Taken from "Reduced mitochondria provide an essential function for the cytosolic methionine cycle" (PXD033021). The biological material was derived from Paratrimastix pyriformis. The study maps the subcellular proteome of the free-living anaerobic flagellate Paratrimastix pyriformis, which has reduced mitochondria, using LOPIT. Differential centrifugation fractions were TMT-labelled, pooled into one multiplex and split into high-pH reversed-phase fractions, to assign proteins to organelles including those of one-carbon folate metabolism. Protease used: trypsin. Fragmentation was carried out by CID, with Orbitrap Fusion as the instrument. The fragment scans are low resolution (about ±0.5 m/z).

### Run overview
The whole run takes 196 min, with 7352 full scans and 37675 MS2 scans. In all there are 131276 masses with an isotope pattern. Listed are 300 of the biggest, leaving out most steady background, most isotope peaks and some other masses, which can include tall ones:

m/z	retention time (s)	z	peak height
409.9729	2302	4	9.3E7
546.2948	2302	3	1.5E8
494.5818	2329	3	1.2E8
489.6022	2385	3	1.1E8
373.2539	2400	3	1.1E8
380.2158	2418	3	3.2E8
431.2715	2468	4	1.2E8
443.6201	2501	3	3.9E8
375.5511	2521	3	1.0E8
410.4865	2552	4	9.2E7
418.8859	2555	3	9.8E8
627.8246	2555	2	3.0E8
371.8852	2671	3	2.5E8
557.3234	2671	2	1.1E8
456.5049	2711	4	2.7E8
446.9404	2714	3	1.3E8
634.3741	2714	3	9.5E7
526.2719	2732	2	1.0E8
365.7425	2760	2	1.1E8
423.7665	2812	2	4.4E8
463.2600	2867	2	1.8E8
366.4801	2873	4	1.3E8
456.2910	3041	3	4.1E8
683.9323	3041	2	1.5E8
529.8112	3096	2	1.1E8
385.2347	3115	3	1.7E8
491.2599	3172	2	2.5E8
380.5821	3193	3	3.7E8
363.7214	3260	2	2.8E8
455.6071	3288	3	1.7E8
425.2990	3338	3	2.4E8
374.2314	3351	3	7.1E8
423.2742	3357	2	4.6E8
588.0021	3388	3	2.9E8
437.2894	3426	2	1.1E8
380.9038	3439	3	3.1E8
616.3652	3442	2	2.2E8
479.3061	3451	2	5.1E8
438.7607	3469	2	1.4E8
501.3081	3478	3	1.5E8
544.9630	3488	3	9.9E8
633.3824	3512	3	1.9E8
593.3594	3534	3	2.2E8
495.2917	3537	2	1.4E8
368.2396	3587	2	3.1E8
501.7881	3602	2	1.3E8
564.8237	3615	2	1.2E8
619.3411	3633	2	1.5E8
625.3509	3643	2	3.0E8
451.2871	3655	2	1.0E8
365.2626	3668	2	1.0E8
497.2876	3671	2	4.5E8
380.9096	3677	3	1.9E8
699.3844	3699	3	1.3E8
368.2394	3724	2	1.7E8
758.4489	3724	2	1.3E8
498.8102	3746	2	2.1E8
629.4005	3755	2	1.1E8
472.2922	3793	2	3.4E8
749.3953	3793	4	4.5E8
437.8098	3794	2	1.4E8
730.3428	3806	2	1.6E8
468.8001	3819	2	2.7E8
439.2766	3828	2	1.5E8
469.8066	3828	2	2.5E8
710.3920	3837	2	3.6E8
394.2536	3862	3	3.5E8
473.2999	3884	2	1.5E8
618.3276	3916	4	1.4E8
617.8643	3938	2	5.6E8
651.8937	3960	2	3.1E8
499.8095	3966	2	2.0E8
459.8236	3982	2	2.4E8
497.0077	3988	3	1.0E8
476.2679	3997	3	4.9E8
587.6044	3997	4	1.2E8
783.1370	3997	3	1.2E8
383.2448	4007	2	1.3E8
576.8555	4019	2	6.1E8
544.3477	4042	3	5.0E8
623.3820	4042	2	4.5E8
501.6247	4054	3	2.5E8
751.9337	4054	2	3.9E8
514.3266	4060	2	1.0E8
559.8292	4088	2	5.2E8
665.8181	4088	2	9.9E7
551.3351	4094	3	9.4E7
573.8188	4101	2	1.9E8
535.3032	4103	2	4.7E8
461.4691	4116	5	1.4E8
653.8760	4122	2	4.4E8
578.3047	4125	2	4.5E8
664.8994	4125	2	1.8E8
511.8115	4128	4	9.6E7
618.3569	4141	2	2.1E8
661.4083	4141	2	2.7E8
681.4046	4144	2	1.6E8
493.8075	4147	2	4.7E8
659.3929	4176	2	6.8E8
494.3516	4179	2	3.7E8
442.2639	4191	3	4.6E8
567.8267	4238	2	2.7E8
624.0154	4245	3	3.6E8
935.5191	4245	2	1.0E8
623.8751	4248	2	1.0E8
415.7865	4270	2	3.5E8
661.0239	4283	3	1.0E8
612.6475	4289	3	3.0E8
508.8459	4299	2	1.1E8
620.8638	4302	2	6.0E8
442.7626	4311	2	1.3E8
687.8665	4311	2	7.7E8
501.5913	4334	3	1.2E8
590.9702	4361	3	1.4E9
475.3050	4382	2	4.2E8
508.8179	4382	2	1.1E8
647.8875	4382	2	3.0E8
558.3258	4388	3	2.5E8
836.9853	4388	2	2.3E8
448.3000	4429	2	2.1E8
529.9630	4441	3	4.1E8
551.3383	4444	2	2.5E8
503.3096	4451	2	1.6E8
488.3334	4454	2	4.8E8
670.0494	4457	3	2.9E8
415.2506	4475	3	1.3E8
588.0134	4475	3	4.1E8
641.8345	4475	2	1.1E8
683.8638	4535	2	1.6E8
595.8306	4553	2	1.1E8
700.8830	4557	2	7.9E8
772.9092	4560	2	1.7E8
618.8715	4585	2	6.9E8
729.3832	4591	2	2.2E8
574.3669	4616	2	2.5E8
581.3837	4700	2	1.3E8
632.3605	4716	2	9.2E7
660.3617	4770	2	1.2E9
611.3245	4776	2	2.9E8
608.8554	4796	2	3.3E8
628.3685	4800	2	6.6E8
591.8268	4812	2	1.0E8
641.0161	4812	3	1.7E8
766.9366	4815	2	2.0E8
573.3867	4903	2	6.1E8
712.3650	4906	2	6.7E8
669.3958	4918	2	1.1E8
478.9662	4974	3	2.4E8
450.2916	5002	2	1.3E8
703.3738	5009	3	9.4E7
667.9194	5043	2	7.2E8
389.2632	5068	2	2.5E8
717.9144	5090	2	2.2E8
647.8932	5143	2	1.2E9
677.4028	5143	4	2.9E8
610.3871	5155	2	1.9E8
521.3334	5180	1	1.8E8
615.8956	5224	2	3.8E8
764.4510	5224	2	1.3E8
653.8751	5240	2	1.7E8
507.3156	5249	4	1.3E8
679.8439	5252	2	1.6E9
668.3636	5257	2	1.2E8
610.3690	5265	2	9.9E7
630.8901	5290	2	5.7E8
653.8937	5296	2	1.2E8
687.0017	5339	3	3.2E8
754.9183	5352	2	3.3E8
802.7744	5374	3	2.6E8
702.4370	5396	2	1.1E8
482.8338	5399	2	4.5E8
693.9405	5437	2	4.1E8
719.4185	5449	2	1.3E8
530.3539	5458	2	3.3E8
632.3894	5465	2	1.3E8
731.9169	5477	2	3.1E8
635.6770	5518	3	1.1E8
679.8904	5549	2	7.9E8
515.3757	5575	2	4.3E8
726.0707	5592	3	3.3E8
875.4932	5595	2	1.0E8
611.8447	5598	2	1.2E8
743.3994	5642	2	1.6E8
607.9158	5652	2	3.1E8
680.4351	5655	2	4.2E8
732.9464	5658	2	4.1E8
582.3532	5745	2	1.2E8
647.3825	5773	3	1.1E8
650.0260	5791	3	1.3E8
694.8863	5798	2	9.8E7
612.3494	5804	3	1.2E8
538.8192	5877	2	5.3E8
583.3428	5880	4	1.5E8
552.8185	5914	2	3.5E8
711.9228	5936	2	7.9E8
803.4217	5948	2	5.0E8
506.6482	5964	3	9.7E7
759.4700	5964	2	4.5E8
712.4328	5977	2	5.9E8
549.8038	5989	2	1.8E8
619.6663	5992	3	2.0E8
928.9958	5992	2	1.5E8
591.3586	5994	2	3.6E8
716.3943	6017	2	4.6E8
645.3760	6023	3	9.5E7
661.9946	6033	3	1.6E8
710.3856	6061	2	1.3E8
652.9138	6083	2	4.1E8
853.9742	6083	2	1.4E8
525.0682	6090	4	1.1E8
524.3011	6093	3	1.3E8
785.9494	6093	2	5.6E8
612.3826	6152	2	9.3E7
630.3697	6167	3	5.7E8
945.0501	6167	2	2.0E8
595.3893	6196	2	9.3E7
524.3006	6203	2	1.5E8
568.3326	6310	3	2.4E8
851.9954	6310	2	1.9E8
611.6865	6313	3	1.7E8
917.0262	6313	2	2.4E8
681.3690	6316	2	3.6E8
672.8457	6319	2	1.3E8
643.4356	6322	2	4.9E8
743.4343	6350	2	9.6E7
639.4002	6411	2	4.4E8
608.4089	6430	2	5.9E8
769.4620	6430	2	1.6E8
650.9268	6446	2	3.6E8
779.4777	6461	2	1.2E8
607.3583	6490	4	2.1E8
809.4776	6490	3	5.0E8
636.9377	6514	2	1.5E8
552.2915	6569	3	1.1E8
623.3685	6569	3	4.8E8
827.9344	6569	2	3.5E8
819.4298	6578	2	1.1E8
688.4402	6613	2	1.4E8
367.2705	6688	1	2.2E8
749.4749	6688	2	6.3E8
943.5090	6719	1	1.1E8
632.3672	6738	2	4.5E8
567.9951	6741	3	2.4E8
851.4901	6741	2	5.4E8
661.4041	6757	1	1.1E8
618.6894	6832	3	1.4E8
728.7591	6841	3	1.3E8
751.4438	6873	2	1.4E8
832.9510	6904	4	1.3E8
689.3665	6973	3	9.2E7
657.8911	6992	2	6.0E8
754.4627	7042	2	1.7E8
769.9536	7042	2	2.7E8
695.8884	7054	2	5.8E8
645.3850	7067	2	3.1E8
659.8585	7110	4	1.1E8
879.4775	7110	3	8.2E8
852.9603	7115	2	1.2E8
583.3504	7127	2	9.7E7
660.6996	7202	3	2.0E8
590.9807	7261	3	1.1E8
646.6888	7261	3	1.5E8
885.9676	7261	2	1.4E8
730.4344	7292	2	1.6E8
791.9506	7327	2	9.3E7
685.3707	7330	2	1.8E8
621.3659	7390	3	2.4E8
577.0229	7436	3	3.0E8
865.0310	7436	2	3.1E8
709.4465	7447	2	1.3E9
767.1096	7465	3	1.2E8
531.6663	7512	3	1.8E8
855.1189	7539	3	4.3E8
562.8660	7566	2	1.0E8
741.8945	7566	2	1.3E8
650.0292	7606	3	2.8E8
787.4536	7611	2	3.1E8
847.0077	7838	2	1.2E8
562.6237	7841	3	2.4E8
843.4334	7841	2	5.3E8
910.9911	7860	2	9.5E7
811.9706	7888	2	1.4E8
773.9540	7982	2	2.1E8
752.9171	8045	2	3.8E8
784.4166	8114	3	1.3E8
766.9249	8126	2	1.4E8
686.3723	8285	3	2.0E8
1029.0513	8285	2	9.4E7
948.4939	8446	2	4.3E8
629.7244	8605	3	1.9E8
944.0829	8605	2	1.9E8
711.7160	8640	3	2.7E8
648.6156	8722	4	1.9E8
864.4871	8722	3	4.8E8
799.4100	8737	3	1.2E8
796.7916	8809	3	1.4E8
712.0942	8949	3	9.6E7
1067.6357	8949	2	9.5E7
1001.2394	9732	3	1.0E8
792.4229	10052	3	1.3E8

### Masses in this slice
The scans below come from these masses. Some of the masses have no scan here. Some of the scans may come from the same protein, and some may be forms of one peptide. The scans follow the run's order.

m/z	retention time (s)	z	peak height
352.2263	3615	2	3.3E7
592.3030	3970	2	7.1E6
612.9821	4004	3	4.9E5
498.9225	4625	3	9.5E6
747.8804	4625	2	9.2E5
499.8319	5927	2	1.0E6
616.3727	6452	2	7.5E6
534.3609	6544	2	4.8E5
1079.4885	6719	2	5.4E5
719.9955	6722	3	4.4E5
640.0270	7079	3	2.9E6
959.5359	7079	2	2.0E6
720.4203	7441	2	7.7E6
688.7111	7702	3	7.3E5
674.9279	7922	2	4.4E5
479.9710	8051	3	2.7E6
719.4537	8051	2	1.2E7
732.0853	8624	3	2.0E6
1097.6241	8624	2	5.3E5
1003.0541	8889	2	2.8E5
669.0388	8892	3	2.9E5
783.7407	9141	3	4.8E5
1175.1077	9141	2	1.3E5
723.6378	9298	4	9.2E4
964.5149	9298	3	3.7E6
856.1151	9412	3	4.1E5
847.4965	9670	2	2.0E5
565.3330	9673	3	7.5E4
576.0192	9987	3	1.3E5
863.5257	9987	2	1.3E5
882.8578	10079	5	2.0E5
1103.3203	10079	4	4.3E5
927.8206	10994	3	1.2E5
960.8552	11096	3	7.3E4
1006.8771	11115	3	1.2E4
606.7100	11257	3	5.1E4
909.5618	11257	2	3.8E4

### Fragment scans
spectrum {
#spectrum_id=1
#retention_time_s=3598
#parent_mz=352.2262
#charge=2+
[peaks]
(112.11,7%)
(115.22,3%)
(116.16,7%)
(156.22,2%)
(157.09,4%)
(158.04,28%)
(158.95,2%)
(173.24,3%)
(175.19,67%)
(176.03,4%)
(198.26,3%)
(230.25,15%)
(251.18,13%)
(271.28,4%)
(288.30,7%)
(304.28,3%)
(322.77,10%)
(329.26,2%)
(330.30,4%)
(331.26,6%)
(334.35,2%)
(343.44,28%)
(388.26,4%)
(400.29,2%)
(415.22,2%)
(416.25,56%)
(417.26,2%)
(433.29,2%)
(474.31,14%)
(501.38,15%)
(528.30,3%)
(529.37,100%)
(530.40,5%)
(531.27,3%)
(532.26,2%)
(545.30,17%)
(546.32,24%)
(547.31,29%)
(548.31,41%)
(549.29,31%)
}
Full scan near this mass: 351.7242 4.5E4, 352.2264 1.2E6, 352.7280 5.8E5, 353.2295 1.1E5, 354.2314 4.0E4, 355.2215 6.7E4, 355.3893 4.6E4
Peaks accounted for: nothing assigned
Hits: not identified

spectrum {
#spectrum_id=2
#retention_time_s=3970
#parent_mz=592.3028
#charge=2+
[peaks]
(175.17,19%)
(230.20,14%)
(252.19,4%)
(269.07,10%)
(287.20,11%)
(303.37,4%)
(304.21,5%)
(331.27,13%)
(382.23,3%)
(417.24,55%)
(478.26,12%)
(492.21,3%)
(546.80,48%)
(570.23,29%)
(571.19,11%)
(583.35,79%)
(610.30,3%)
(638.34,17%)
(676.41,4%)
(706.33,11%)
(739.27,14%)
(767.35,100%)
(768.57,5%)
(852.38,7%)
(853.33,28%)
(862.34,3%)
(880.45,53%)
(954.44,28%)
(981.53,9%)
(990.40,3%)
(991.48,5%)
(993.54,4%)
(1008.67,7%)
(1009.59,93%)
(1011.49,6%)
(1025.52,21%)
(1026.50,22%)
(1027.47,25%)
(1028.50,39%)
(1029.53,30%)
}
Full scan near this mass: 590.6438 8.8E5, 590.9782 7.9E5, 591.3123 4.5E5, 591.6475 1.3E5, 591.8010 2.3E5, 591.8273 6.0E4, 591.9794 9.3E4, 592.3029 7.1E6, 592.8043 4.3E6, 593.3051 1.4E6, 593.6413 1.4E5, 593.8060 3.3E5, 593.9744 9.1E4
Peaks accounted for: y1+ +R = 175.17, y2+ +E = 304.21, y3+ +I = 417.24, y5+ +C(+57.02)E = 706.33, y6+ +F = 853.33, b1+ +(+229.16)-T = 331.27, b2+ +F = 478.26, b3+ +C(+57.02) = 638.34, b4+ +E = 767.35, b5+ +I = 880.45, b6+ +E = 1009.59, y2-NH3+ = 287.20, b5-H2O+ = 862.34, b6-H2O+ = 991.48, a1+ = 303.37, a3+ = 610.30, a5+ = 852.38, a6+ = 981.53, precursor-H2O++ = 583.35
Hits: {"(+229.16)-TFC(+57.02)EIER": "very high"}

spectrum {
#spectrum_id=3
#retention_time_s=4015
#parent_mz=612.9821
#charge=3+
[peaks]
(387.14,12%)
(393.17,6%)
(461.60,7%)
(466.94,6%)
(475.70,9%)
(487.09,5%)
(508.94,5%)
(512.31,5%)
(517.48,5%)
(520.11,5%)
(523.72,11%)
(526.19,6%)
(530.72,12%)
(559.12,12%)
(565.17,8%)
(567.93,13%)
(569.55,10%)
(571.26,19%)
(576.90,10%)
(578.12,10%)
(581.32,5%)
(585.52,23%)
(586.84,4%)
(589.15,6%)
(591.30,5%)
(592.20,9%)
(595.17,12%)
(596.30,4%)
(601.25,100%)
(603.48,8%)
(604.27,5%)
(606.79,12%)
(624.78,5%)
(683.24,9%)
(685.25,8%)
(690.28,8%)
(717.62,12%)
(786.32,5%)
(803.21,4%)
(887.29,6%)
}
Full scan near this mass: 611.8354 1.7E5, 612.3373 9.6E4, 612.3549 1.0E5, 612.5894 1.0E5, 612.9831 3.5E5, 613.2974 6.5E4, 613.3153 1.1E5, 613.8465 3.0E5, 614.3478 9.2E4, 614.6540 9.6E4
Peaks accounted for: y5+ = 571.26, y6+ +N = 685.25, y8+ +TT = 887.29, b4+ = 589.15, b5+ +T = 690.28, b7++ +LM(+15.99) = 475.70, b8++ +T = 526.19, b9++ +T = 576.90, b9-H2O++ = 567.93
Hits: {"(+229.16)-SNSATLM(+15.99)TTNPDLAR": "very high"}

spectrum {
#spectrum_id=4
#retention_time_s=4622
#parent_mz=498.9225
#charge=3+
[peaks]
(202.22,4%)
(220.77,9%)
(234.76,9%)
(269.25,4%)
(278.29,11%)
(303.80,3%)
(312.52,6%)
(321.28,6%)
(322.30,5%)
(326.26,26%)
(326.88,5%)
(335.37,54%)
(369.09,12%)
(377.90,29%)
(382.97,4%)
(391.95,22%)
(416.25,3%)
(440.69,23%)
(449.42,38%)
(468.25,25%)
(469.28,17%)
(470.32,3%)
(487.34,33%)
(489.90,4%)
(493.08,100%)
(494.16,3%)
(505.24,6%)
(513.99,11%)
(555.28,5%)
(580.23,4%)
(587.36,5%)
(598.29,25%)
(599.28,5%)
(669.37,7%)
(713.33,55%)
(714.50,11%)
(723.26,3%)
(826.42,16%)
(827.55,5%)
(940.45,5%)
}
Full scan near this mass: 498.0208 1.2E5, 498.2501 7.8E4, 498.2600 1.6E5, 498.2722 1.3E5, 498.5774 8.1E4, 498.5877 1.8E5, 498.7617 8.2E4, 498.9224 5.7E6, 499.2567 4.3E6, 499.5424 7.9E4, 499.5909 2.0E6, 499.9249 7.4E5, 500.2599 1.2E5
Peaks accounted for: y3+ +FFR = 469.28, y4+ +E = 598.29, y5+ +D = 713.33, y6+ +I = 826.42, y7+ +N = 940.45, b2+ +(+229.16)-TH = 468.25, b2++ = 234.76, b3+ +S = 555.28, b3++ = 278.29, b4+ +N = 669.37, b4++ = 335.37, b5++ +I = 391.95, b6++ +D = 449.42, b7++ +E = 513.99, b8++ +F = 587.36, y4-H2O+ = 580.23, b4-H2O++ = 326.26, b6-NH3++ or b6-H2O++ = 440.69, precursor-H2O+++ = 493.08, y3+ iso1 = 470.32, y4+ iso1 = 599.28, y5+ iso1 = 714.50, y6+ iso1 = 827.55
Hits: {"(+229.16)-THSNIDEFFR": "very high"}

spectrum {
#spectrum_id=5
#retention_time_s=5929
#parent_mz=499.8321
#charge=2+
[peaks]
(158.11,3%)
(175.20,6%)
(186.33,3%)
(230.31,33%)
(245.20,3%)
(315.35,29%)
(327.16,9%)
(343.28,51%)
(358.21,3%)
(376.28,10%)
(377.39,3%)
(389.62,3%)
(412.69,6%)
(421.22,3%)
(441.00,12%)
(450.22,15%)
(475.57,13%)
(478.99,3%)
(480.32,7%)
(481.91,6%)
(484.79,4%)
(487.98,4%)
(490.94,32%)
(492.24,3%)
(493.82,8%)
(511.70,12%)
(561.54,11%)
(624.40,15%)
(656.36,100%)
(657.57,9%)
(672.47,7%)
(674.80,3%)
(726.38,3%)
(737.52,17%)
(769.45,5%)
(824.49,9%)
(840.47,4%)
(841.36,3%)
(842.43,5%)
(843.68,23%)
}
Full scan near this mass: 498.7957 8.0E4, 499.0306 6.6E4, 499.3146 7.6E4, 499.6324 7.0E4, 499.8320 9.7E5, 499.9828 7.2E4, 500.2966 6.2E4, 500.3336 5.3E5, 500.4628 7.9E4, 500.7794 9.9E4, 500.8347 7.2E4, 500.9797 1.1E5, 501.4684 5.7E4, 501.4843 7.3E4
Peaks accounted for: y1+ +R = 175.20, y6+ = 656.36, b1+ +(+229.16)-I = 343.28, b4+ +PAL = 624.40, b5+ +L = 737.52, b6+ +S = 824.49, y1-NH3+ = 158.11, y3-NH3+ = 358.21, a1+ = 315.35, precursor-H2O++ = 490.94
Hits: {"(+229.16)-IPALLSR": "moderate", "(+229.16)-LPALLSR": "very low"}
I/L variants: identical fragment masses.

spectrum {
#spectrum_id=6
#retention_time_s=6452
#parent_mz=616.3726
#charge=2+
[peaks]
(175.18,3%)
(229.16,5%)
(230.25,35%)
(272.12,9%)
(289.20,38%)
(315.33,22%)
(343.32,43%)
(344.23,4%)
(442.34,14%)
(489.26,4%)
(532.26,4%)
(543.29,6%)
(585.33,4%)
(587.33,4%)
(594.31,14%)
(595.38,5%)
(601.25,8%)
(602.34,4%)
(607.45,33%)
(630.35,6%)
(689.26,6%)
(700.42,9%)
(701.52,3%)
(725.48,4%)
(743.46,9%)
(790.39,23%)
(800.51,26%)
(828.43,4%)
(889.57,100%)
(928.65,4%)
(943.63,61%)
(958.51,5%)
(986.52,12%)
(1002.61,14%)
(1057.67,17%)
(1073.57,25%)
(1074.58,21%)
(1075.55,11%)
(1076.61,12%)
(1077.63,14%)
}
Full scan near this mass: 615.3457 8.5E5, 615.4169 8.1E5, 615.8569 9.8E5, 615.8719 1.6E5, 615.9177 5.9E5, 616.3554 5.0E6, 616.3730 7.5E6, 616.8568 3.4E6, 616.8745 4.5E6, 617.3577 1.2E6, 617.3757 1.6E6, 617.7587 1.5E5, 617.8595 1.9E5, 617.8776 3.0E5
Peaks accounted for: y1+ +R = 175.18, y4+ +GWA = 489.26, y6+ +SL = 689.26, y7+ +T = 790.39, y8+ +V = 889.57, b1+ +(+229.16)-L = 343.32, b2+ +V = 442.34, b3+ +T = 543.29, b4+ +S = 630.35, b5+ +L = 743.46, b6+ +G = 800.51, b7+ +W = 986.52, b8+ +A = 1057.67, y2-NH3+ = 229.16, y5-NH3+ = 585.33, b5-H2O+ = 725.48, a1+ = 315.33, a7+ = 958.51, precursor-H2O++ = 607.45
Hits: {"(+229.16)-LVTSLGWAR": "very high"}

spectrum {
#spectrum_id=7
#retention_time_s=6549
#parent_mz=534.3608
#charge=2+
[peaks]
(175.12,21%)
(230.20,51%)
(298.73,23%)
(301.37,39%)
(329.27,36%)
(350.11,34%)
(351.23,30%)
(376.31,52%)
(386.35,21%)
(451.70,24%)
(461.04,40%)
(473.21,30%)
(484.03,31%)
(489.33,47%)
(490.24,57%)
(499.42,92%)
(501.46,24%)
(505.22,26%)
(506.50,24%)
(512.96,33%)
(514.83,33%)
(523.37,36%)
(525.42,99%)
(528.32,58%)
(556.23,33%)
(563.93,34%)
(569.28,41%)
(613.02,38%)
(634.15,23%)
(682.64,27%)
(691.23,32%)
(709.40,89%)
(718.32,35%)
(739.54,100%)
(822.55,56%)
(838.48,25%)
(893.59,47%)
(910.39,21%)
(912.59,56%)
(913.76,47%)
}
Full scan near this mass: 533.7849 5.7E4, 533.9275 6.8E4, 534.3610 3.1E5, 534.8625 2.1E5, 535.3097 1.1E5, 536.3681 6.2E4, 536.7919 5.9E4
Peaks accounted for: y1+ +R = 175.12, y5+ = 569.28, y6+ +L = 682.64, y7+ +G = 739.54, b1+ +(+229.16)-V = 329.27, b2+ +G = 386.35, b3+ +L = 499.42, b5+ +PL = 709.40, b6+ +L = 822.55, b7+ +A = 893.59, a1+ = 301.37, precursor-H2O++ = 525.42
Hits: {"(+229.16)-VGLPLLAR": "very high"}

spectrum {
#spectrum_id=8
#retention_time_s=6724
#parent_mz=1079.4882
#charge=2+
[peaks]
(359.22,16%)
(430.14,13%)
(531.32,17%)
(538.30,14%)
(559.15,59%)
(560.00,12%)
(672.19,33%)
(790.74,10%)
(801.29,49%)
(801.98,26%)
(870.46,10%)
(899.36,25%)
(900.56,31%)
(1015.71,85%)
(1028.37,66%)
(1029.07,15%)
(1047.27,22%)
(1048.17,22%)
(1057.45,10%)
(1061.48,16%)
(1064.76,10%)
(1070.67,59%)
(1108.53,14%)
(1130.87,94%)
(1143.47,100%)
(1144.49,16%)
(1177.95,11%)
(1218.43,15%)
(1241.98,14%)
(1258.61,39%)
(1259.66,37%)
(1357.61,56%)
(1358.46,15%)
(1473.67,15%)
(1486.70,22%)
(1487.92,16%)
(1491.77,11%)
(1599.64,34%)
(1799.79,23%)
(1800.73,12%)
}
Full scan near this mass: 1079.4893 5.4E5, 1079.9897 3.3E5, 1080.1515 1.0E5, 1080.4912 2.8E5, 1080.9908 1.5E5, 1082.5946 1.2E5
Peaks accounted for: y4+ = 538.30, y7+ +TME = 899.36, y8+ +E = 1028.37, y9+ +D = 1143.47, y10+ +D = 1258.61, y11+ +V = 1357.61, y12+ +E = 1486.70, y13+ +L = 1599.64, y15+ +AE = 1799.79, b1+ +(+229.16)-E = 359.22, b2+ +A = 430.14, b3+ +E = 559.15, b4+ +L = 672.19, b5+ +E = 801.29, b6+ +V = 900.56, b7+ +D = 1015.71, b11+ = 1491.77, b11-H2O+ = 1473.67, a3+ = 531.32, precursor-H2O++ = 1070.67, b3+ iso1 = 560.00, y9+ iso1 = 1144.49, y11+ iso1 = 1358.46, y15+ iso1 = 1800.73
Hits: {"(+229.16)-EAELEVDDETMEEFSR": "very high"}

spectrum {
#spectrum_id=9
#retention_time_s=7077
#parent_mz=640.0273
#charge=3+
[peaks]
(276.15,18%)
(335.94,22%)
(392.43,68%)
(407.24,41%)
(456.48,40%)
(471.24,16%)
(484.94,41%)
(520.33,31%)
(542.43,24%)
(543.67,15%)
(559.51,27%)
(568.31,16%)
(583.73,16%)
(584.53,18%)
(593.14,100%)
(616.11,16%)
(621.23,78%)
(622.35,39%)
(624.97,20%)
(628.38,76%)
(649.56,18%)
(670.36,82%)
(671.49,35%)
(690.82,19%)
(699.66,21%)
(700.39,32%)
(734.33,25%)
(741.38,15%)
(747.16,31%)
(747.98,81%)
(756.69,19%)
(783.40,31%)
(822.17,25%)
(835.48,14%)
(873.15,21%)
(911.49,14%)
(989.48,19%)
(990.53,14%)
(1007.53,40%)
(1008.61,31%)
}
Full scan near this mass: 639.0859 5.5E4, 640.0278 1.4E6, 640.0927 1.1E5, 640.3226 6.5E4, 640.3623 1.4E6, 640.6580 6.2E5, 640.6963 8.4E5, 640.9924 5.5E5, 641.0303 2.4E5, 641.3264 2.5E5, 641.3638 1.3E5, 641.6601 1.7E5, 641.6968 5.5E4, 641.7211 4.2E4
Peaks accounted for: y2+ +TR = 276.15, y3+ +M = 407.24, y4+ +L = 520.33, y5+ +T = 621.23, y6+ +I = 734.33, y7+ +T = 835.48, y9+ +GD = 1007.53, y10++ +Q = 568.31, y11++ +L = 624.97, b2+ +(+229.16)-LQ = 471.24, b4+ +AQ = 670.36, b4++ = 335.94, b5+ +L = 783.40, b6+ +Q = 911.49, b7++ +G = 484.94, b9++ +DT = 593.14, b10++ +I = 649.56, b11++ +T = 700.39, b12++ +L = 756.69, b13++ +M = 822.17, y10-H2O++ = 559.51, b9-H2O++ = 583.73, b11-H2O++ = 690.82, b3+ or b8++ = 542.43, y5+ iso1 = 622.35, b4+ iso1 = 671.49, y9+ iso1 = 1008.61
Hits: {"(+229.16)-LQAQLQGDTITLMTR": "very high"}

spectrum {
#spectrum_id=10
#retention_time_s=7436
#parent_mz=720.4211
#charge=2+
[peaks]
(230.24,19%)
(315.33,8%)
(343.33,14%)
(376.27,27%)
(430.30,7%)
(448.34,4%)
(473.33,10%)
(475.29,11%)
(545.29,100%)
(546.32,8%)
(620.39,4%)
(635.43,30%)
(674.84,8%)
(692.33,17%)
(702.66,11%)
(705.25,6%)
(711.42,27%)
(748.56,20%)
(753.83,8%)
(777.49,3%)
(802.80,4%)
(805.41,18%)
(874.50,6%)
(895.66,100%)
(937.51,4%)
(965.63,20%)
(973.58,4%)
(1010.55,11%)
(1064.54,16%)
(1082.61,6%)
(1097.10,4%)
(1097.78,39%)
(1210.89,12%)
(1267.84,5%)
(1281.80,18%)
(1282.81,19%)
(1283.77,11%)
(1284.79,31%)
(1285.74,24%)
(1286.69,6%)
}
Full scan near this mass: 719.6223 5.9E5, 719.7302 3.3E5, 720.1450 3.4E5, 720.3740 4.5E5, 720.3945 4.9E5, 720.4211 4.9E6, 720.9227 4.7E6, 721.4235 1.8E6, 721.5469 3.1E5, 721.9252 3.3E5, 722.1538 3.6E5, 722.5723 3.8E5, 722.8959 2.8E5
Peaks accounted for: y1+ +K(+229.16) = 376.27, y2+ +V = 475.29, y3+ +C(+57.02) = 635.43, y4+ +L = 748.56, y5+ +F = 895.66, y5++ = 448.34, y6+ +D = 1010.55, y7+ +S = 1097.78, b1+ +(+229.16)-L = 343.33, b2+ +S = 430.30, b3+ +D = 545.29, b4+ +F = 692.33, b5+ +L = 805.41, b6+ +C(+57.02) = 965.63, b7+ +V = 1064.54, a1+ = 315.33, a5+ = 777.49, a6+ = 937.51, precursor-H2O++ = 711.42, b3+ iso1 = 546.32
Hits: {"(+229.16)-LSDFLC(+57.02)VK(+229.16)": "very high"}

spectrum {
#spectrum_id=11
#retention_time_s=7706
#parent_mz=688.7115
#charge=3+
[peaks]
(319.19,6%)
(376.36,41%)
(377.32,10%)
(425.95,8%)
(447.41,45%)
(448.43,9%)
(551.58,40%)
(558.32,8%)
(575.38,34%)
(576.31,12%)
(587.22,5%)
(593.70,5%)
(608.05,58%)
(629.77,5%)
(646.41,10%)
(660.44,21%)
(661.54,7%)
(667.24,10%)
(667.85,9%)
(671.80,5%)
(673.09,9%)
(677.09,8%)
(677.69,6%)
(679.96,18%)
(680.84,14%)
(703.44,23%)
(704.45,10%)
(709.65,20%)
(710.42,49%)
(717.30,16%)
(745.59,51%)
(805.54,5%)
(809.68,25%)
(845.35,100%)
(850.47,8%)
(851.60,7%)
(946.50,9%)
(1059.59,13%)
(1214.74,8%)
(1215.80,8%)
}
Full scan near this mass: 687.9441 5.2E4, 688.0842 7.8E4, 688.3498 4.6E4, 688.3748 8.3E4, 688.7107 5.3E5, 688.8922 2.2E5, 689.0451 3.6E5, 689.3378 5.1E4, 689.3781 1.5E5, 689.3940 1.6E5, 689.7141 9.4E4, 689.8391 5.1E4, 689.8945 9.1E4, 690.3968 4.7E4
Peaks accounted for: y1+ +K(+229.16) = 376.36, y2+ +A = 447.41, y3+ +Q = 575.38, y4+ +A = 646.41, y5+ +V = 745.59, y15+++ = 593.70, b11++ = 660.44, b14++ +VAQ = 809.68, b15++ +A = 845.35, b9-H2O++ = 551.58, y1+ iso1 = 377.32, y2+ iso1 = 448.43, y3+ iso1 = 576.31
Hits: {"(+229.16)-GMRSNASVSEAVAQAK(+229.16)": "moderate"}

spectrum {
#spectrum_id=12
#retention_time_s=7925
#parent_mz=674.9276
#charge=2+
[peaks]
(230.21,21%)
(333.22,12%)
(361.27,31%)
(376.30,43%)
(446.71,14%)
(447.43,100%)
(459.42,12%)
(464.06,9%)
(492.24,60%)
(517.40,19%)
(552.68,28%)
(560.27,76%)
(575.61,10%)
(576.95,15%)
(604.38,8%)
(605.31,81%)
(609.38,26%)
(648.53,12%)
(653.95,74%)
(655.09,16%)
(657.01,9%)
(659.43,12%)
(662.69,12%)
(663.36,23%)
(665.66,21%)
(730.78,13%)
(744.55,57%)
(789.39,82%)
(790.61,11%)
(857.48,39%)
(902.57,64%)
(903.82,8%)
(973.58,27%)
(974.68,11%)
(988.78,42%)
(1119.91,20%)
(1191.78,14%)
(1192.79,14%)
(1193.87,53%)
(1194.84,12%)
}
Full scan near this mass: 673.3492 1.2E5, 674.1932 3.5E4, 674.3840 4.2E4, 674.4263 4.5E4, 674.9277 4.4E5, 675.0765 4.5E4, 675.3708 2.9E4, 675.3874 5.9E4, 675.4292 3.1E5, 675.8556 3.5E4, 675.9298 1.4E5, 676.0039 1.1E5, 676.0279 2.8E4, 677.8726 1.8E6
Peaks accounted for: y1+ +K(+229.16) = 376.30, y2+ +A = 447.43, y3+ +I = 560.27, y5+ +AL = 744.55, y6+ +L = 857.48, y7+ +M = 988.78, b1+ +(+229.16)-M = 361.27, b2+ +M = 492.24, b3+ +L = 605.31, b5+ +AL = 789.39, b6+ +I = 902.57, b7+ +A = 973.58, a1+ = 333.22, b7+ iso1 = 974.68
Hits: {"(+229.16)-MMLALIAK(+229.16)": "very high"}

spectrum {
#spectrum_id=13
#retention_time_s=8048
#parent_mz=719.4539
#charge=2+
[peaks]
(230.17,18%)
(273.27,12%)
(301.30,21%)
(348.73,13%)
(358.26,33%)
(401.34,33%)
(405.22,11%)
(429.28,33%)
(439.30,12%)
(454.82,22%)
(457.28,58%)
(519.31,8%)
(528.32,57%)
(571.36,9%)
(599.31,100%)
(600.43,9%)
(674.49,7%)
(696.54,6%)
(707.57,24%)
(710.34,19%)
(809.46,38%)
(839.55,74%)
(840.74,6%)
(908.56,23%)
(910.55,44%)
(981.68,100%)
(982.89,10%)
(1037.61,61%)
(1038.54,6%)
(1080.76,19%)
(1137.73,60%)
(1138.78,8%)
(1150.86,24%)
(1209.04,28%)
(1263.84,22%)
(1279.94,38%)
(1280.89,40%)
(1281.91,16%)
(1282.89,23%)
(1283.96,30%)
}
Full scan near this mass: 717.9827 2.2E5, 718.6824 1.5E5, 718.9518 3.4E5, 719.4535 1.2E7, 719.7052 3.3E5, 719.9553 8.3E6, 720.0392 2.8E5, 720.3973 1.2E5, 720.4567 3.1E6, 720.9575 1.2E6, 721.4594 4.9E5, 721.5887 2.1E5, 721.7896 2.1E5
Peaks accounted for: y3+ +LLR = 401.34, y7+ = 839.55, y8+ +A = 910.55, y9+ +A = 981.68, y10+ +V = 1080.76, y11+ +G = 1137.73, b1+ +(+229.16)-A = 301.30, b2+ +G = 358.26, b3+ +V = 457.28, b4+ +A = 528.32, b5+ +A = 599.31, b6+ +P = 696.54, b7+ +L = 809.46, b8+ +V = 908.56, b9+ +E = 1037.61, b9++ = 519.31, b10+ +L = 1150.86, b11+ +L = 1263.84, b3-H2O+ = 439.30, a1+ = 273.27, a3+ = 429.28, a5+ = 571.36, precursor-H2O++ = 710.34, b5+ iso1 = 600.43, y7+ iso1 = 840.74, b9+ iso1 = 1038.54, y11+ iso1 = 1138.78
Hits: {"(+229.16)-AGVAAPLVELLR": "very high"}

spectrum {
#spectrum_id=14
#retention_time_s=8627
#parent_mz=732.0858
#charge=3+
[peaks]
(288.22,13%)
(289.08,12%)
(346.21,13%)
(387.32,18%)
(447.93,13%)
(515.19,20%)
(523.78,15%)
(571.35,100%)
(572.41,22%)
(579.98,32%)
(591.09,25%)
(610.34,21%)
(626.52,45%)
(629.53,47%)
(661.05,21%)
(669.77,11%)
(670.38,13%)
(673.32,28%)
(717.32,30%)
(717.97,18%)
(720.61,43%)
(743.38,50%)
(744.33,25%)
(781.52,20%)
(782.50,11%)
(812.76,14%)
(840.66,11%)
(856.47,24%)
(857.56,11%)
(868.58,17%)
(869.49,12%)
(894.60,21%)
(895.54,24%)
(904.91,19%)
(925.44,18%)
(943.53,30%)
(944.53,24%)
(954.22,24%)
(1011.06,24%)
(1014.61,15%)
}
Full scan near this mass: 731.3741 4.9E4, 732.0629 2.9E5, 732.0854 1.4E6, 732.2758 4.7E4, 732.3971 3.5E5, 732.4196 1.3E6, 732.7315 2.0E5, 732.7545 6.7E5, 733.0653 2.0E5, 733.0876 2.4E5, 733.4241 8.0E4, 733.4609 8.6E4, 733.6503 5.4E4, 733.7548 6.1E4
Peaks accounted for: y2+ +LR = 288.22, y3+ +V = 387.32, y5+ +GA = 515.19, y6+ +N = 629.53, y7+ +N = 743.38, y8+ +I = 856.47, y9+ +S = 943.53, y10+ +A = 1014.61, y16++ = 812.76, b3+ +(+229.16)-DLI = 571.35, b5+ +PL = 781.52, b6+ +L = 894.60, b9++ +GND = 591.09, b10++ +A = 626.52, b11++ +S = 669.77, b14++ +INN = 840.66, b17++ +GAV = 954.22, b18++ +L = 1011.06, b11-H2O++ = 661.05, b16-H2O++ = 895.54, b3+ iso1 = 572.41, y7+ iso1 = 744.33, b5+ iso1 = 782.50, y8+ iso1 = 857.56
Hits: {"(+229.16)-DLIPLLGNDASINNGAVLR": "very high"}

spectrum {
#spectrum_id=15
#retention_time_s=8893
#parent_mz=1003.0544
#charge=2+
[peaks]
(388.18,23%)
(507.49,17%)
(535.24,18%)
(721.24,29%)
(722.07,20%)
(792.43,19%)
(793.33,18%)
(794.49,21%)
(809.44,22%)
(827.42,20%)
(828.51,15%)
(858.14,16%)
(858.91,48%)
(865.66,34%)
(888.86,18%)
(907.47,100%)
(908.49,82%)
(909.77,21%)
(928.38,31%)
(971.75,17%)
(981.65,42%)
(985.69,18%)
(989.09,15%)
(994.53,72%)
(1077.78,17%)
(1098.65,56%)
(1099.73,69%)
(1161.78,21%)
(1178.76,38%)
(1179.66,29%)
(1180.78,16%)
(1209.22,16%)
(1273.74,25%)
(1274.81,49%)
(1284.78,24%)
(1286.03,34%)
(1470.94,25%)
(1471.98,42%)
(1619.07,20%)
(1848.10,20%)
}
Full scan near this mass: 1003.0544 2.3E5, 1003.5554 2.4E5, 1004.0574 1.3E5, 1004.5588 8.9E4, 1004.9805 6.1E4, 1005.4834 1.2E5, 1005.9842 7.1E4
Peaks accounted for: y7+ = 827.42, y8+ +T = 928.38, y10+ +VA = 1098.65, y12+ +AD = 1284.78, y14+ +GE = 1470.94, b2+ +(+229.16)-SA = 388.18, b3+ +F = 535.24, b5+ +GE = 721.24, b6+ +A = 792.43, b7+ +D = 907.47, b10+ +VAT = 1178.76, a3+ = 507.49, y7-H2O+ or y15++ = 809.44, b10+ iso1 = 1179.66
Hits: {"(+229.16)-SAFGEADVATPLVVMLR": "high"}

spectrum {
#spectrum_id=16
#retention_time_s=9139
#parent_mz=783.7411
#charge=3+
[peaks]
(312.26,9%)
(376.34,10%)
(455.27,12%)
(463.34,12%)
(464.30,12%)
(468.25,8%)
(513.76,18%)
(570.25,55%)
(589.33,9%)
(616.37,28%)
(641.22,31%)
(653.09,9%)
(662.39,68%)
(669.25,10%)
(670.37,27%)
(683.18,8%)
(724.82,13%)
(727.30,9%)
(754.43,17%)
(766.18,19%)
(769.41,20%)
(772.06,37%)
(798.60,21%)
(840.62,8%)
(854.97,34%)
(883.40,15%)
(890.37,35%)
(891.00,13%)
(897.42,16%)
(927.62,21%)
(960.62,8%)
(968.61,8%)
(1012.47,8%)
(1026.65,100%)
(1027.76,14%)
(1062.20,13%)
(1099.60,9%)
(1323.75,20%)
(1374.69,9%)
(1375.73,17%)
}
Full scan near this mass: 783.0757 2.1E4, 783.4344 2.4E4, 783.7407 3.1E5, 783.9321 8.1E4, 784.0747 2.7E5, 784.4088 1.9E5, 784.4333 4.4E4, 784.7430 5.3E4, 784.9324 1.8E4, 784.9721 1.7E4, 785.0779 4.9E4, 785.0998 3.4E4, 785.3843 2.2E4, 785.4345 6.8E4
Peaks accounted for: y4+ = 455.27, y5+ +D = 570.25, y6+ +A = 641.22, y7+ +L = 754.43, y8+ +E = 883.40, y9+ +E = 1012.47, y12+ +PLT = 1323.75, y12++ = 662.39, y14++ +DV = 769.41, b4+ = 616.37, b7+ +PVD = 927.62, b8+ +V = 1026.65, b11++ +PLT = 669.25, b13++ +EE = 798.60, b14++ +L = 854.97, b15++ +A = 890.37, b18++ +DDL = 1062.20, b8+ iso1 = 1027.76
Hits: {"(+229.16)-TDVAPVDVPLTEELADDLAH": "very high"}

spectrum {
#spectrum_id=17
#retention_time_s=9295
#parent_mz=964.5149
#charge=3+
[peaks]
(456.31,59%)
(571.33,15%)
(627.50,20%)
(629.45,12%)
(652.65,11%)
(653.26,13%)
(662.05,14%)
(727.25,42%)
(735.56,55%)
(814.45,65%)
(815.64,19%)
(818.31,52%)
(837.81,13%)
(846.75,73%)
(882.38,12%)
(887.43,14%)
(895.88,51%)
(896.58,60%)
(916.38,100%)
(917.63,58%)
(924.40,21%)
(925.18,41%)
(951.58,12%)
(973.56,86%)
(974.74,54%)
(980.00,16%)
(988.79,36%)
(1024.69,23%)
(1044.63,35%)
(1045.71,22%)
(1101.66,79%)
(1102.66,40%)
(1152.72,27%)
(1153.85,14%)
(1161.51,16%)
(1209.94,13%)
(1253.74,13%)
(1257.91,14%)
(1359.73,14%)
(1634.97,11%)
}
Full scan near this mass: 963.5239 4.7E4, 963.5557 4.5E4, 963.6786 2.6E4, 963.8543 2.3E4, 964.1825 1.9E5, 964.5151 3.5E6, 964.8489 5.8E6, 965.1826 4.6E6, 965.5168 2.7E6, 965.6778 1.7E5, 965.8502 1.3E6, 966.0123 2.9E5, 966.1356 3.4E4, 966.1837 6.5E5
Peaks accounted for: y4+ = 456.31, y5+ +D = 571.33, y8+ +PFT = 916.38, y9+ +G = 973.56, y10+ +A = 1044.63, y11+ +G = 1101.66, y13++ +GV = 629.45, b6+ = 814.45, b8+ +PL = 1024.69, b9+ +Q = 1152.72, b10+ +T = 1253.74, b10++ = 627.50, b13+ +SFF = 1634.97, b13++ = 818.31, b14++ +G = 846.75, b15++ +V = 895.88, b16++ +G = 924.40, b18++ +AG = 988.79, b21++ +PFT = 1161.51, b22-H2O++ = 1209.94, b6+ iso1 = 815.64, y9+ iso1 = 974.74, y10+ iso1 = 1045.71, y11+ iso1 = 1102.66, b9+ iso1 = 1153.85
Hits: {"(+229.16)-LQQGASPLQTSFFGVGAGPFTDPALR": "high"}

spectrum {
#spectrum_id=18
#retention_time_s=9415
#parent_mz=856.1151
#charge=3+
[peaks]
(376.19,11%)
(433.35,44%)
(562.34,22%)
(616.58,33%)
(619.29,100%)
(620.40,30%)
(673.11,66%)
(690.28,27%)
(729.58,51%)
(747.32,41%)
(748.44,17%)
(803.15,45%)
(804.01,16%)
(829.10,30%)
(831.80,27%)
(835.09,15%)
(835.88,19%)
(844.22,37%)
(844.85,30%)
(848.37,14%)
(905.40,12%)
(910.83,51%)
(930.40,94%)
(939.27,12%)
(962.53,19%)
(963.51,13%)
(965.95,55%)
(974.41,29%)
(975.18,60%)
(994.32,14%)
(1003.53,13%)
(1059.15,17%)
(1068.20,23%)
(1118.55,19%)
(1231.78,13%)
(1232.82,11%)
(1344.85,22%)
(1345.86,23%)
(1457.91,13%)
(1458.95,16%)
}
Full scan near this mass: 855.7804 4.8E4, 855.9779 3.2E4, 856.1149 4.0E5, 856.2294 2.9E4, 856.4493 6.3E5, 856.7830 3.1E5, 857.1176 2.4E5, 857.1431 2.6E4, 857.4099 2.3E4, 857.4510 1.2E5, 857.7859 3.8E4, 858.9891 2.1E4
Peaks accounted for: y1+ +K(+229.16) = 376.19, y2+ +G = 433.35, y3+ +E = 562.34, y4+ +G = 619.29, y5+ +A = 690.28, y6+ +G = 747.32, y7+ +T = 848.37, y8+ +G = 905.40, y9+ +G = 962.53, b6+ = 1003.53, b7+ +D = 1118.55, b8+ +L = 1231.78, b9+ +L = 1344.85, b9++ = 673.11, b10+ +L = 1457.91, b10++ = 729.58, b11++ +M(+15.99) = 803.15, b12++ +G = 831.80, b14++ +GT = 910.83, b15++ +G = 939.27, b16++ +A = 974.41, y4+ iso1 = 620.40, y6+ iso1 = 748.44, y9+ iso1 = 963.51, b8+ iso1 = 1232.82, b9+ iso1 = 1345.86
Hits: {"(+229.16)-YSTQFFDLLLM(+15.99)GGTGAGEGK(+229.16)": "very high"}

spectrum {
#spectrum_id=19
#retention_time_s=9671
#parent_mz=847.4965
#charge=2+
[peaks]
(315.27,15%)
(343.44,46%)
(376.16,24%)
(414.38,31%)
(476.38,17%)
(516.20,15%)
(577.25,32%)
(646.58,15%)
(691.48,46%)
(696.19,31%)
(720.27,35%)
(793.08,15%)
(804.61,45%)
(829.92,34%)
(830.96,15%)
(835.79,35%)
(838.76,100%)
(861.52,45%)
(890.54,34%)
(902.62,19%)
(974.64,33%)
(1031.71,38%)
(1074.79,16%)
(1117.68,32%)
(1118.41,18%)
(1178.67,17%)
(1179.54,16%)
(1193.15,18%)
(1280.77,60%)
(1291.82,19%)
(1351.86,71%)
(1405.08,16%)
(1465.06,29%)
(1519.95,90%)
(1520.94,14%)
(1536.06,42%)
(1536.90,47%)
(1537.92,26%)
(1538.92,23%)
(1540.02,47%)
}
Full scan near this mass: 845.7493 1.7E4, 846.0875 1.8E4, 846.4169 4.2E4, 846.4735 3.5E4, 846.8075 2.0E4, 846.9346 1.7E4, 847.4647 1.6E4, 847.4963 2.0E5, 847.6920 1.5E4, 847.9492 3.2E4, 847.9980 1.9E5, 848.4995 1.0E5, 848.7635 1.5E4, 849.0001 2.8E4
Peaks accounted for: y4+ = 516.20, y6+ +GF = 720.27, y8+ +GL = 890.54, y10+ +NL = 1117.68, y11+ +Y = 1280.77, y12+ +A = 1351.86, b1+ +(+229.16)-L = 343.44, b2+ +A = 414.38, b4+ +YN = 691.48, b5+ +L = 804.61, b6+ +G = 861.52, b7+ +L = 974.64, b8+ +G = 1031.71, b9+ +F = 1178.67, b10+ +L = 1291.82, b11+ +L = 1405.08, b12+ +D = 1519.95, a1+ = 315.27, precursor-H2O++ = 838.76, b12+ iso1 = 1520.94
Hits: {"(+229.16)-LAYNLGLGFLLDR": "very high"}

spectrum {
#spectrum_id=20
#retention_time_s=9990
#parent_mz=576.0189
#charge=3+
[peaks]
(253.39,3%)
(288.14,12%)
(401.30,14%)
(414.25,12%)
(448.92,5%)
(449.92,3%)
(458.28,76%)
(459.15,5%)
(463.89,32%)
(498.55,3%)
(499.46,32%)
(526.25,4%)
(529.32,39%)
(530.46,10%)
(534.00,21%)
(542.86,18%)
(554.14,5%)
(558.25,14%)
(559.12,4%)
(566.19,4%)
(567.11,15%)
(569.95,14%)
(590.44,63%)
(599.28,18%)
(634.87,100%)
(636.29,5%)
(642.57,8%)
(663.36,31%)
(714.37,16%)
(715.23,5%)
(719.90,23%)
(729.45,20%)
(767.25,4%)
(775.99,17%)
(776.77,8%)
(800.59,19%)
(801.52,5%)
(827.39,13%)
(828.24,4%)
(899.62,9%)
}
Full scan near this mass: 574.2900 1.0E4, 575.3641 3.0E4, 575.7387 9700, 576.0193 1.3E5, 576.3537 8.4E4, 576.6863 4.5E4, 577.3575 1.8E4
Peaks accounted for: y2+ +LR = 288.14, y3+ +L = 401.30, y4+ +G = 458.28, y5+ +A = 529.32, y7+ +SL = 729.45, y8+ +A = 800.59, y9+ +V = 899.62, b2+ +(+229.16)-AL = 414.25, b6+ = 714.37, b7+ +L = 827.39, b8++ +V = 463.89, b9++ +A = 499.46, b10++ +S = 542.86, b11++ +L = 599.28, b12++ +A = 634.87, b13++ +G = 663.36, b14++ +L = 719.90, b10-H2O++ = 534.00, b11-H2O++ = 590.44, precursor-H2O+++ = 569.95, y4+ iso1 = 459.15, y5+ iso1 = 530.46, b6+ iso1 = 715.23, y8+ iso1 = 801.52, b7+ iso1 = 828.24
Hits: {"(+229.16)-ALGDAGLVASLAGLLR": "very high"}

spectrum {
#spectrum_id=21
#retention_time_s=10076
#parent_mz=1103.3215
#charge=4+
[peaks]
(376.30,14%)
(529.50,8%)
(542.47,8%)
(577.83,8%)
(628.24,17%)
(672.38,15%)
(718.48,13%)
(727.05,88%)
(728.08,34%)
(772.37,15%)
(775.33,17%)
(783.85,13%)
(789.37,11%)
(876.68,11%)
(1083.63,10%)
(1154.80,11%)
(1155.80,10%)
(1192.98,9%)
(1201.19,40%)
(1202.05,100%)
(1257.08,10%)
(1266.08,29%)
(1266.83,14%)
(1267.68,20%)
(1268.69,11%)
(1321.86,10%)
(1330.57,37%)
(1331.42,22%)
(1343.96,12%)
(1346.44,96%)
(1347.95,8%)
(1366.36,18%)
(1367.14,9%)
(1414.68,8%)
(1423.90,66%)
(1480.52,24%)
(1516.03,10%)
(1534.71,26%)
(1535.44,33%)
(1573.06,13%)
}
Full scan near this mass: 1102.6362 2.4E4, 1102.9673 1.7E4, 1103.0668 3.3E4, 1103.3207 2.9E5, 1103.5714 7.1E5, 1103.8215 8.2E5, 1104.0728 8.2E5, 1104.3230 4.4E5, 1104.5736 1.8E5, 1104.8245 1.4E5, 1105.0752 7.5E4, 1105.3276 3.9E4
Peaks accounted for: y1+ +K(+229.16) = 376.30, y4+ +ENV = 718.48, y5+ +A = 789.37, y11+ = 1343.96, y11++ = 672.38, y20++ = 1201.19, y21++ +E = 1266.08, y22++ +E = 1330.57, b2+ +(+229.16)-WL = 529.50, b3+ +V = 628.24, b8+ = 1083.63, b8++ = 542.47, b9+ +A = 1154.80, b9++ = 577.83, b10+ +L = 1267.68, b12++ +NA = 727.05, b15++ +IDA = 876.68, b26++ = 1534.71, b5+ or y5-NH3+ = 772.37, b9+ iso1 = 1155.80, b10+ iso1 = 1268.69
Hits: {"(+229.16)-WLVGSPDVALNAIDAEEPDVADYHFLPDTGALAENVK(+229.16)": "high"}

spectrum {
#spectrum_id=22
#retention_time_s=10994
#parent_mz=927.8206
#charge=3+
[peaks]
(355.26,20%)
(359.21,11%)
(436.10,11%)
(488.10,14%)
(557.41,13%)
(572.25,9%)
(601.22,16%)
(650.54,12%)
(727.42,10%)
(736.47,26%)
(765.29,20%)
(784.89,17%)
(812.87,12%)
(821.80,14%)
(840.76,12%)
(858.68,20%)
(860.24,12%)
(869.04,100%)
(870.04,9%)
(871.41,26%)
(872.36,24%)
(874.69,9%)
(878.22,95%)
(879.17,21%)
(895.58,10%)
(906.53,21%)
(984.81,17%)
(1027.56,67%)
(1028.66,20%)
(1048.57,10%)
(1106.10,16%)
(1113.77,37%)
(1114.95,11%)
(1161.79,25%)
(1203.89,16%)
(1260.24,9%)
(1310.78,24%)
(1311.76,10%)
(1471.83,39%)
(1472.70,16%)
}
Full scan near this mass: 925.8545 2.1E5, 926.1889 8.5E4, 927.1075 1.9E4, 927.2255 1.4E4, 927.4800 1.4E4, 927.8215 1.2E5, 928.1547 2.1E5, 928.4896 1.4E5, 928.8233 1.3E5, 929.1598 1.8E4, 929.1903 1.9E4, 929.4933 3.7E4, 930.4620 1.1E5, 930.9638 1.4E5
Peaks accounted for: y10+ = 1027.56, y13+ +PSV = 1310.78, b7+ = 871.41, b8+ +L = 984.81, b9+ +E = 1113.77, b11++ +GE = 650.54, b13+ +GD = 1471.83, b13++ = 736.47, b14++ +P = 784.89, b16++ +SV = 878.22, b17++ +G = 906.53, b23++ = 1203.89, b24++ +L = 1260.24, b13-H2O++ = 727.42, b16-H2O++ = 869.04, y5+ or b4+ = 572.25, y10+ iso1 = 1028.66, b9+ iso1 = 1114.95, y13+ iso1 = 1311.76, b13+ iso1 = 1472.70
Hits: {"(+229.16)-ALTGDALLEGEGDPSVGPAETPVLLM": "low"}

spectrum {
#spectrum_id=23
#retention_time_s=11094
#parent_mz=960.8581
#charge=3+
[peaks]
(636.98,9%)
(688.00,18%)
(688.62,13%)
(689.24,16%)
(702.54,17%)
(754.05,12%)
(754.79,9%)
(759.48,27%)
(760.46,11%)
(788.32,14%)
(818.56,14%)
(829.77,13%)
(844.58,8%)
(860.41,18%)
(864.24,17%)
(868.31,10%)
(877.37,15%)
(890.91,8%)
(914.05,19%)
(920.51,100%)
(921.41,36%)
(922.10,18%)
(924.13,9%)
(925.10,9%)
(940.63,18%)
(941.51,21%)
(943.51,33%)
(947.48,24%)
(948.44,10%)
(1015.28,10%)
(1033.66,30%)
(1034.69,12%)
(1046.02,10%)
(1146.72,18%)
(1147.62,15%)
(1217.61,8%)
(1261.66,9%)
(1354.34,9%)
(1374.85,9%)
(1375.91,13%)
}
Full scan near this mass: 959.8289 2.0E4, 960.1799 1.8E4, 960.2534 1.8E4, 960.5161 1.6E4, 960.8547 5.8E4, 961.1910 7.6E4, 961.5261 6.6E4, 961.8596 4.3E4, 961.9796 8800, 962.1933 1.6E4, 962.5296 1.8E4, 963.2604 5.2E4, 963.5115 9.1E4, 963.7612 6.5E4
Peaks accounted for: y8+ = 920.51, y9+ +L = 1033.66, y10+ +I = 1146.72, y12+ +EV = 1374.85, y12++ = 688.00, b5+ = 759.48, b6+ +T = 860.41, b7+ +S = 947.48, b12++ = 754.05, b13++ +E = 818.56, y15-H2O++ = 844.58, b5+ iso1 = 760.46, y8+ iso1 = 921.41, b7+ iso1 = 948.44, y9+ iso1 = 1034.69
Hits: {"(+229.16)-NSTNITSPMEAMEVILPTIAHLIR": "high"}

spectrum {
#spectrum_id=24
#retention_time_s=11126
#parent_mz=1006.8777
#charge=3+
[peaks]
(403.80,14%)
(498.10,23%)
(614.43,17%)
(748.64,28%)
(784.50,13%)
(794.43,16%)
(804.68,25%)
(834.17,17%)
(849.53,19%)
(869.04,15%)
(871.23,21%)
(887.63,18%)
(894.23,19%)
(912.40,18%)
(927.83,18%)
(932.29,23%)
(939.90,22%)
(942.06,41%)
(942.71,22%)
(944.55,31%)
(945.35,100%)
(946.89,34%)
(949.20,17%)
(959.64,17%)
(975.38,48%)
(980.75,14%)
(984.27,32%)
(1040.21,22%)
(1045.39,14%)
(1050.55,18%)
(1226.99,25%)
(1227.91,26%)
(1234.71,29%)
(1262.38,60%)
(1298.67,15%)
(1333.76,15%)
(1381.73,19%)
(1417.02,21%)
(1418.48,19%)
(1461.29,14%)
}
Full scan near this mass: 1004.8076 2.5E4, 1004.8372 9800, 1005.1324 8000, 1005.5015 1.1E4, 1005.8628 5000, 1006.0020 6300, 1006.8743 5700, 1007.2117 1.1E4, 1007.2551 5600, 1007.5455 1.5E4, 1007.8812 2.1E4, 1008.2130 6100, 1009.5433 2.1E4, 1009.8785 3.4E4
Peaks accounted for: nothing assigned
Hits: unassigned

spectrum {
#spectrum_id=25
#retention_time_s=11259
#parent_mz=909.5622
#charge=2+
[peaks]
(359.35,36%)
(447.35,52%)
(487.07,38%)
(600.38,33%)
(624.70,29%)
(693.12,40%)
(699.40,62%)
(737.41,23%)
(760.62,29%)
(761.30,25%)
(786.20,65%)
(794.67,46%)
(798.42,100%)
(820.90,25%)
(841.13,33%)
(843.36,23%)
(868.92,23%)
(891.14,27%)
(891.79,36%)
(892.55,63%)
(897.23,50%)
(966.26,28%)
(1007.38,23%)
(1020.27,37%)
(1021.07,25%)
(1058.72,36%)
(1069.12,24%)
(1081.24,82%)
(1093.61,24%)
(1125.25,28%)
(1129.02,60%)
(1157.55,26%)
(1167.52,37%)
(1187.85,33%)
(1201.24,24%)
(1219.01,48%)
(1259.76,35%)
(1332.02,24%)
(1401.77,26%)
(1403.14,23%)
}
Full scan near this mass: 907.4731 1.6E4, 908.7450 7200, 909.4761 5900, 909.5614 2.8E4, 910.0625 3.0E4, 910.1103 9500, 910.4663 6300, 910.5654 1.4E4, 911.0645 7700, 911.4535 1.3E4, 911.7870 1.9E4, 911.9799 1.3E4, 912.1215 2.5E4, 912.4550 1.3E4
Peaks accounted for: y2+ +AK(+229.16) = 447.35, y5+ +EAI = 760.62, y9+ = 1219.01, y10+ +I = 1332.02, y11+ +A = 1403.14, b3+ +(+229.16)-ADA = 487.07, b4+ +I = 600.38, b5+ +V = 699.40, b6+ +V = 798.42, b8+ +LF = 1058.72, b9+ +E = 1187.85
Hits: {"(+229.16)-ADAIVVLFEAIAK(+229.16)": "very high"}

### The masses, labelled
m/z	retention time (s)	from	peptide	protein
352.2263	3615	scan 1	unknown	-
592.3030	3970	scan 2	(+229.16)-TFC(+57.02)EIER	FACT complex subunit SSRP1 (A0ABQ8UTF3)
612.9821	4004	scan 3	(+229.16)-SNSATLM(+15.99)TTNPDLAR	Uncharacterized protein (A0ABQ8UDK3)
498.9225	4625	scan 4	(+229.16)-THSNIDEFFR	EIF5-mimic protein (A0ABQ8UFZ7)
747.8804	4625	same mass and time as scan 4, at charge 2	(+229.16)-THSNIDEFFR	EIF5-mimic protein (A0ABQ8UFZ7)
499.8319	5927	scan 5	(+229.16)-IPALLSR (I or L uncertain)	Proteasome activator Blm10 middle HEAT repeats region domain-containing protein (A0ABQ8UKH7)
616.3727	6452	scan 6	(+229.16)-LVTSLGWAR	Phosphatidylethanolamine N-methyltransferase (A0ABQ8UNN4)
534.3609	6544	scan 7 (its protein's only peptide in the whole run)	(+229.16)-VGLPLLAR	DNA-dependent protein kinase catalytic subunit (A0ABQ8UT79) (rests on one peptide)
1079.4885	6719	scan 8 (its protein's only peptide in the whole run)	(+229.16)-EAELEVDDETMEEFSR	Uncharacterized protein (A0ABQ8UAD4) (rests on one peptide)
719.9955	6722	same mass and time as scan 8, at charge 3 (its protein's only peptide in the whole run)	(+229.16)-EAELEVDDETMEEFSR	Uncharacterized protein (A0ABQ8UAD4) (rests on one peptide)
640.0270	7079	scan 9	(+229.16)-LQAQLQGDTITLMTR	FACT complex subunit SSRP1 (A0ABQ8UTF3)
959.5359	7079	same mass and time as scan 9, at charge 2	(+229.16)-LQAQLQGDTITLMTR	FACT complex subunit SSRP1 (A0ABQ8UTF3)
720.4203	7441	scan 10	(+229.16)-LSDFLC(+57.02)VK(+229.16)	FACT complex subunit SSRP1 (A0ABQ8UTF3)
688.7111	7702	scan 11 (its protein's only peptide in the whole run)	(+229.16)-GMRSNASVSEAVAQAK(+229.16) (uncertain)	Uncharacterized protein (A0ABQ8U893), if the peptide is right (rests on one peptide)
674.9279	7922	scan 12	(+229.16)-MMLALIAK(+229.16)	Proteasome activator Blm10 middle HEAT repeats region domain-containing protein (A0ABQ8UKH7)
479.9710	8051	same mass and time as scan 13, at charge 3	(+229.16)-AGVAAPLVELLR	Uncharacterized protein (A0ABQ8UDK3)
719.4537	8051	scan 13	(+229.16)-AGVAAPLVELLR	Uncharacterized protein (A0ABQ8UDK3)
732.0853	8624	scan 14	(+229.16)-DLIPLLGNDASINNGAVLR	EIF5-mimic protein (A0ABQ8UFZ7)
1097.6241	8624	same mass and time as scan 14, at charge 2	(+229.16)-DLIPLLGNDASINNGAVLR	EIF5-mimic protein (A0ABQ8UFZ7)
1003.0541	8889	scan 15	(+229.16)-SAFGEADVATPLVVMLR	Uncharacterized protein (A0ABQ8UDK3)
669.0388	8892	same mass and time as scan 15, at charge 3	(+229.16)-SAFGEADVATPLVVMLR	Uncharacterized protein (A0ABQ8UDK3)
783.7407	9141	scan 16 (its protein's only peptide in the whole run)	(+229.16)-TDVAPVDVPLTEELADDLAH	Ribosome biogenesis protein NOP53 (A0ABQ8UM05) (rests on one peptide)
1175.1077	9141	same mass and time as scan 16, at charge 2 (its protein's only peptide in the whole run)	(+229.16)-TDVAPVDVPLTEELADDLAH	Ribosome biogenesis protein NOP53 (A0ABQ8UM05) (rests on one peptide)
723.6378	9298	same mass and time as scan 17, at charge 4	(+229.16)-LQQGASPLQTSFFGVGAGPFTDPALR	EIF5-mimic protein (A0ABQ8UFZ7)
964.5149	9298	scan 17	(+229.16)-LQQGASPLQTSFFGVGAGPFTDPALR	EIF5-mimic protein (A0ABQ8UFZ7)
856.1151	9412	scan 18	(+229.16)-YSTQFFDLLLM(+15.99)GGTGAGEGK(+229.16)	EIF5-mimic protein (A0ABQ8UFZ7)
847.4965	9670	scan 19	(+229.16)-LAYNLGLGFLLDR	Phosphatidylethanolamine N-methyltransferase (A0ABQ8UNN4)
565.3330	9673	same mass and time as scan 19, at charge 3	(+229.16)-LAYNLGLGFLLDR	Phosphatidylethanolamine N-methyltransferase (A0ABQ8UNN4)
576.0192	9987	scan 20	(+229.16)-ALGDAGLVASLAGLLR	Uncharacterized protein (A0ABQ8UDK3)
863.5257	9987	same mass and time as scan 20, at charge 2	(+229.16)-ALGDAGLVASLAGLLR	Uncharacterized protein (A0ABQ8UDK3)
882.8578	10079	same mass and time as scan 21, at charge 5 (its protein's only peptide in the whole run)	(+229.16)-WLVGSPDVALNAIDAEEPDVADYHFLPDTGALAENVK(+229.16)	Intraflagellar transport protein 52 (A0ABQ8UAJ7) (rests on one peptide)
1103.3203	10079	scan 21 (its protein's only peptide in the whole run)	(+229.16)-WLVGSPDVALNAIDAEEPDVADYHFLPDTGALAENVK(+229.16)	Intraflagellar transport protein 52 (A0ABQ8UAJ7) (rests on one peptide)
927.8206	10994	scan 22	(+229.16)-ALTGDALLEGEGDPSVGPAETPVLLM (uncertain)	Phosphatidylethanolamine N-methyltransferase (A0ABQ8UNN4), if the peptide is right
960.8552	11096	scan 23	(+229.16)-NSTNITSPMEAMEVILPTIAHLIR	Uncharacterized protein (A0ABQ8UDK3)
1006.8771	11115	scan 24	unknown	-
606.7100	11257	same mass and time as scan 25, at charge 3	(+229.16)-ADAIVVLFEAIAK(+229.16)	Uncharacterized protein (A0ABQ8UDK3)
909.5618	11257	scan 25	(+229.16)-ADAIVVLFEAIAK(+229.16)	Uncharacterized protein (A0ABQ8UDK3)

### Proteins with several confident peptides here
- Scans 2, 9 and 10: 3 peptides of FACT complex subunit SSRP1 (PAPYR_2412, A0ABQ8UTF3). These scans cover residues 106-112, 347-361 and 528-535 of its 668 residues.
- Scans 3, 13, 15, 20, 23 and 25: 6 peptides of Uncharacterized protein (PAPYR_9225, A0ABQ8UDK3). These scans cover residues 221-237, 368-407, 536-548, 623-637 and 660-671 of its 747 residues.
- Scans 4, 14, 17 and 18: 4 peptides of EIF5-mimic protein (PAPYR_8504, A0ABQ8UFZ7). These scans cover residues 43-52, 66-111 and 174-192 of its 485 residues.
- Scans 5 and 12: 2 peptides of Proteasome activator Blm10 middle HEAT repeats region domain-containing protein (PAPYR_5484, A0ABQ8UKH7). These scans cover residues 89-95 and 141-148 of its 650 residues.
- Scans 6 and 19: 2 peptides of Phosphatidylethanolamine N-methyltransferase (PAPYR_4904, A0ABQ8UNN4). These scans cover residues 71-83 and 362-370 of its 792 residues. Scan 22 may belong here too.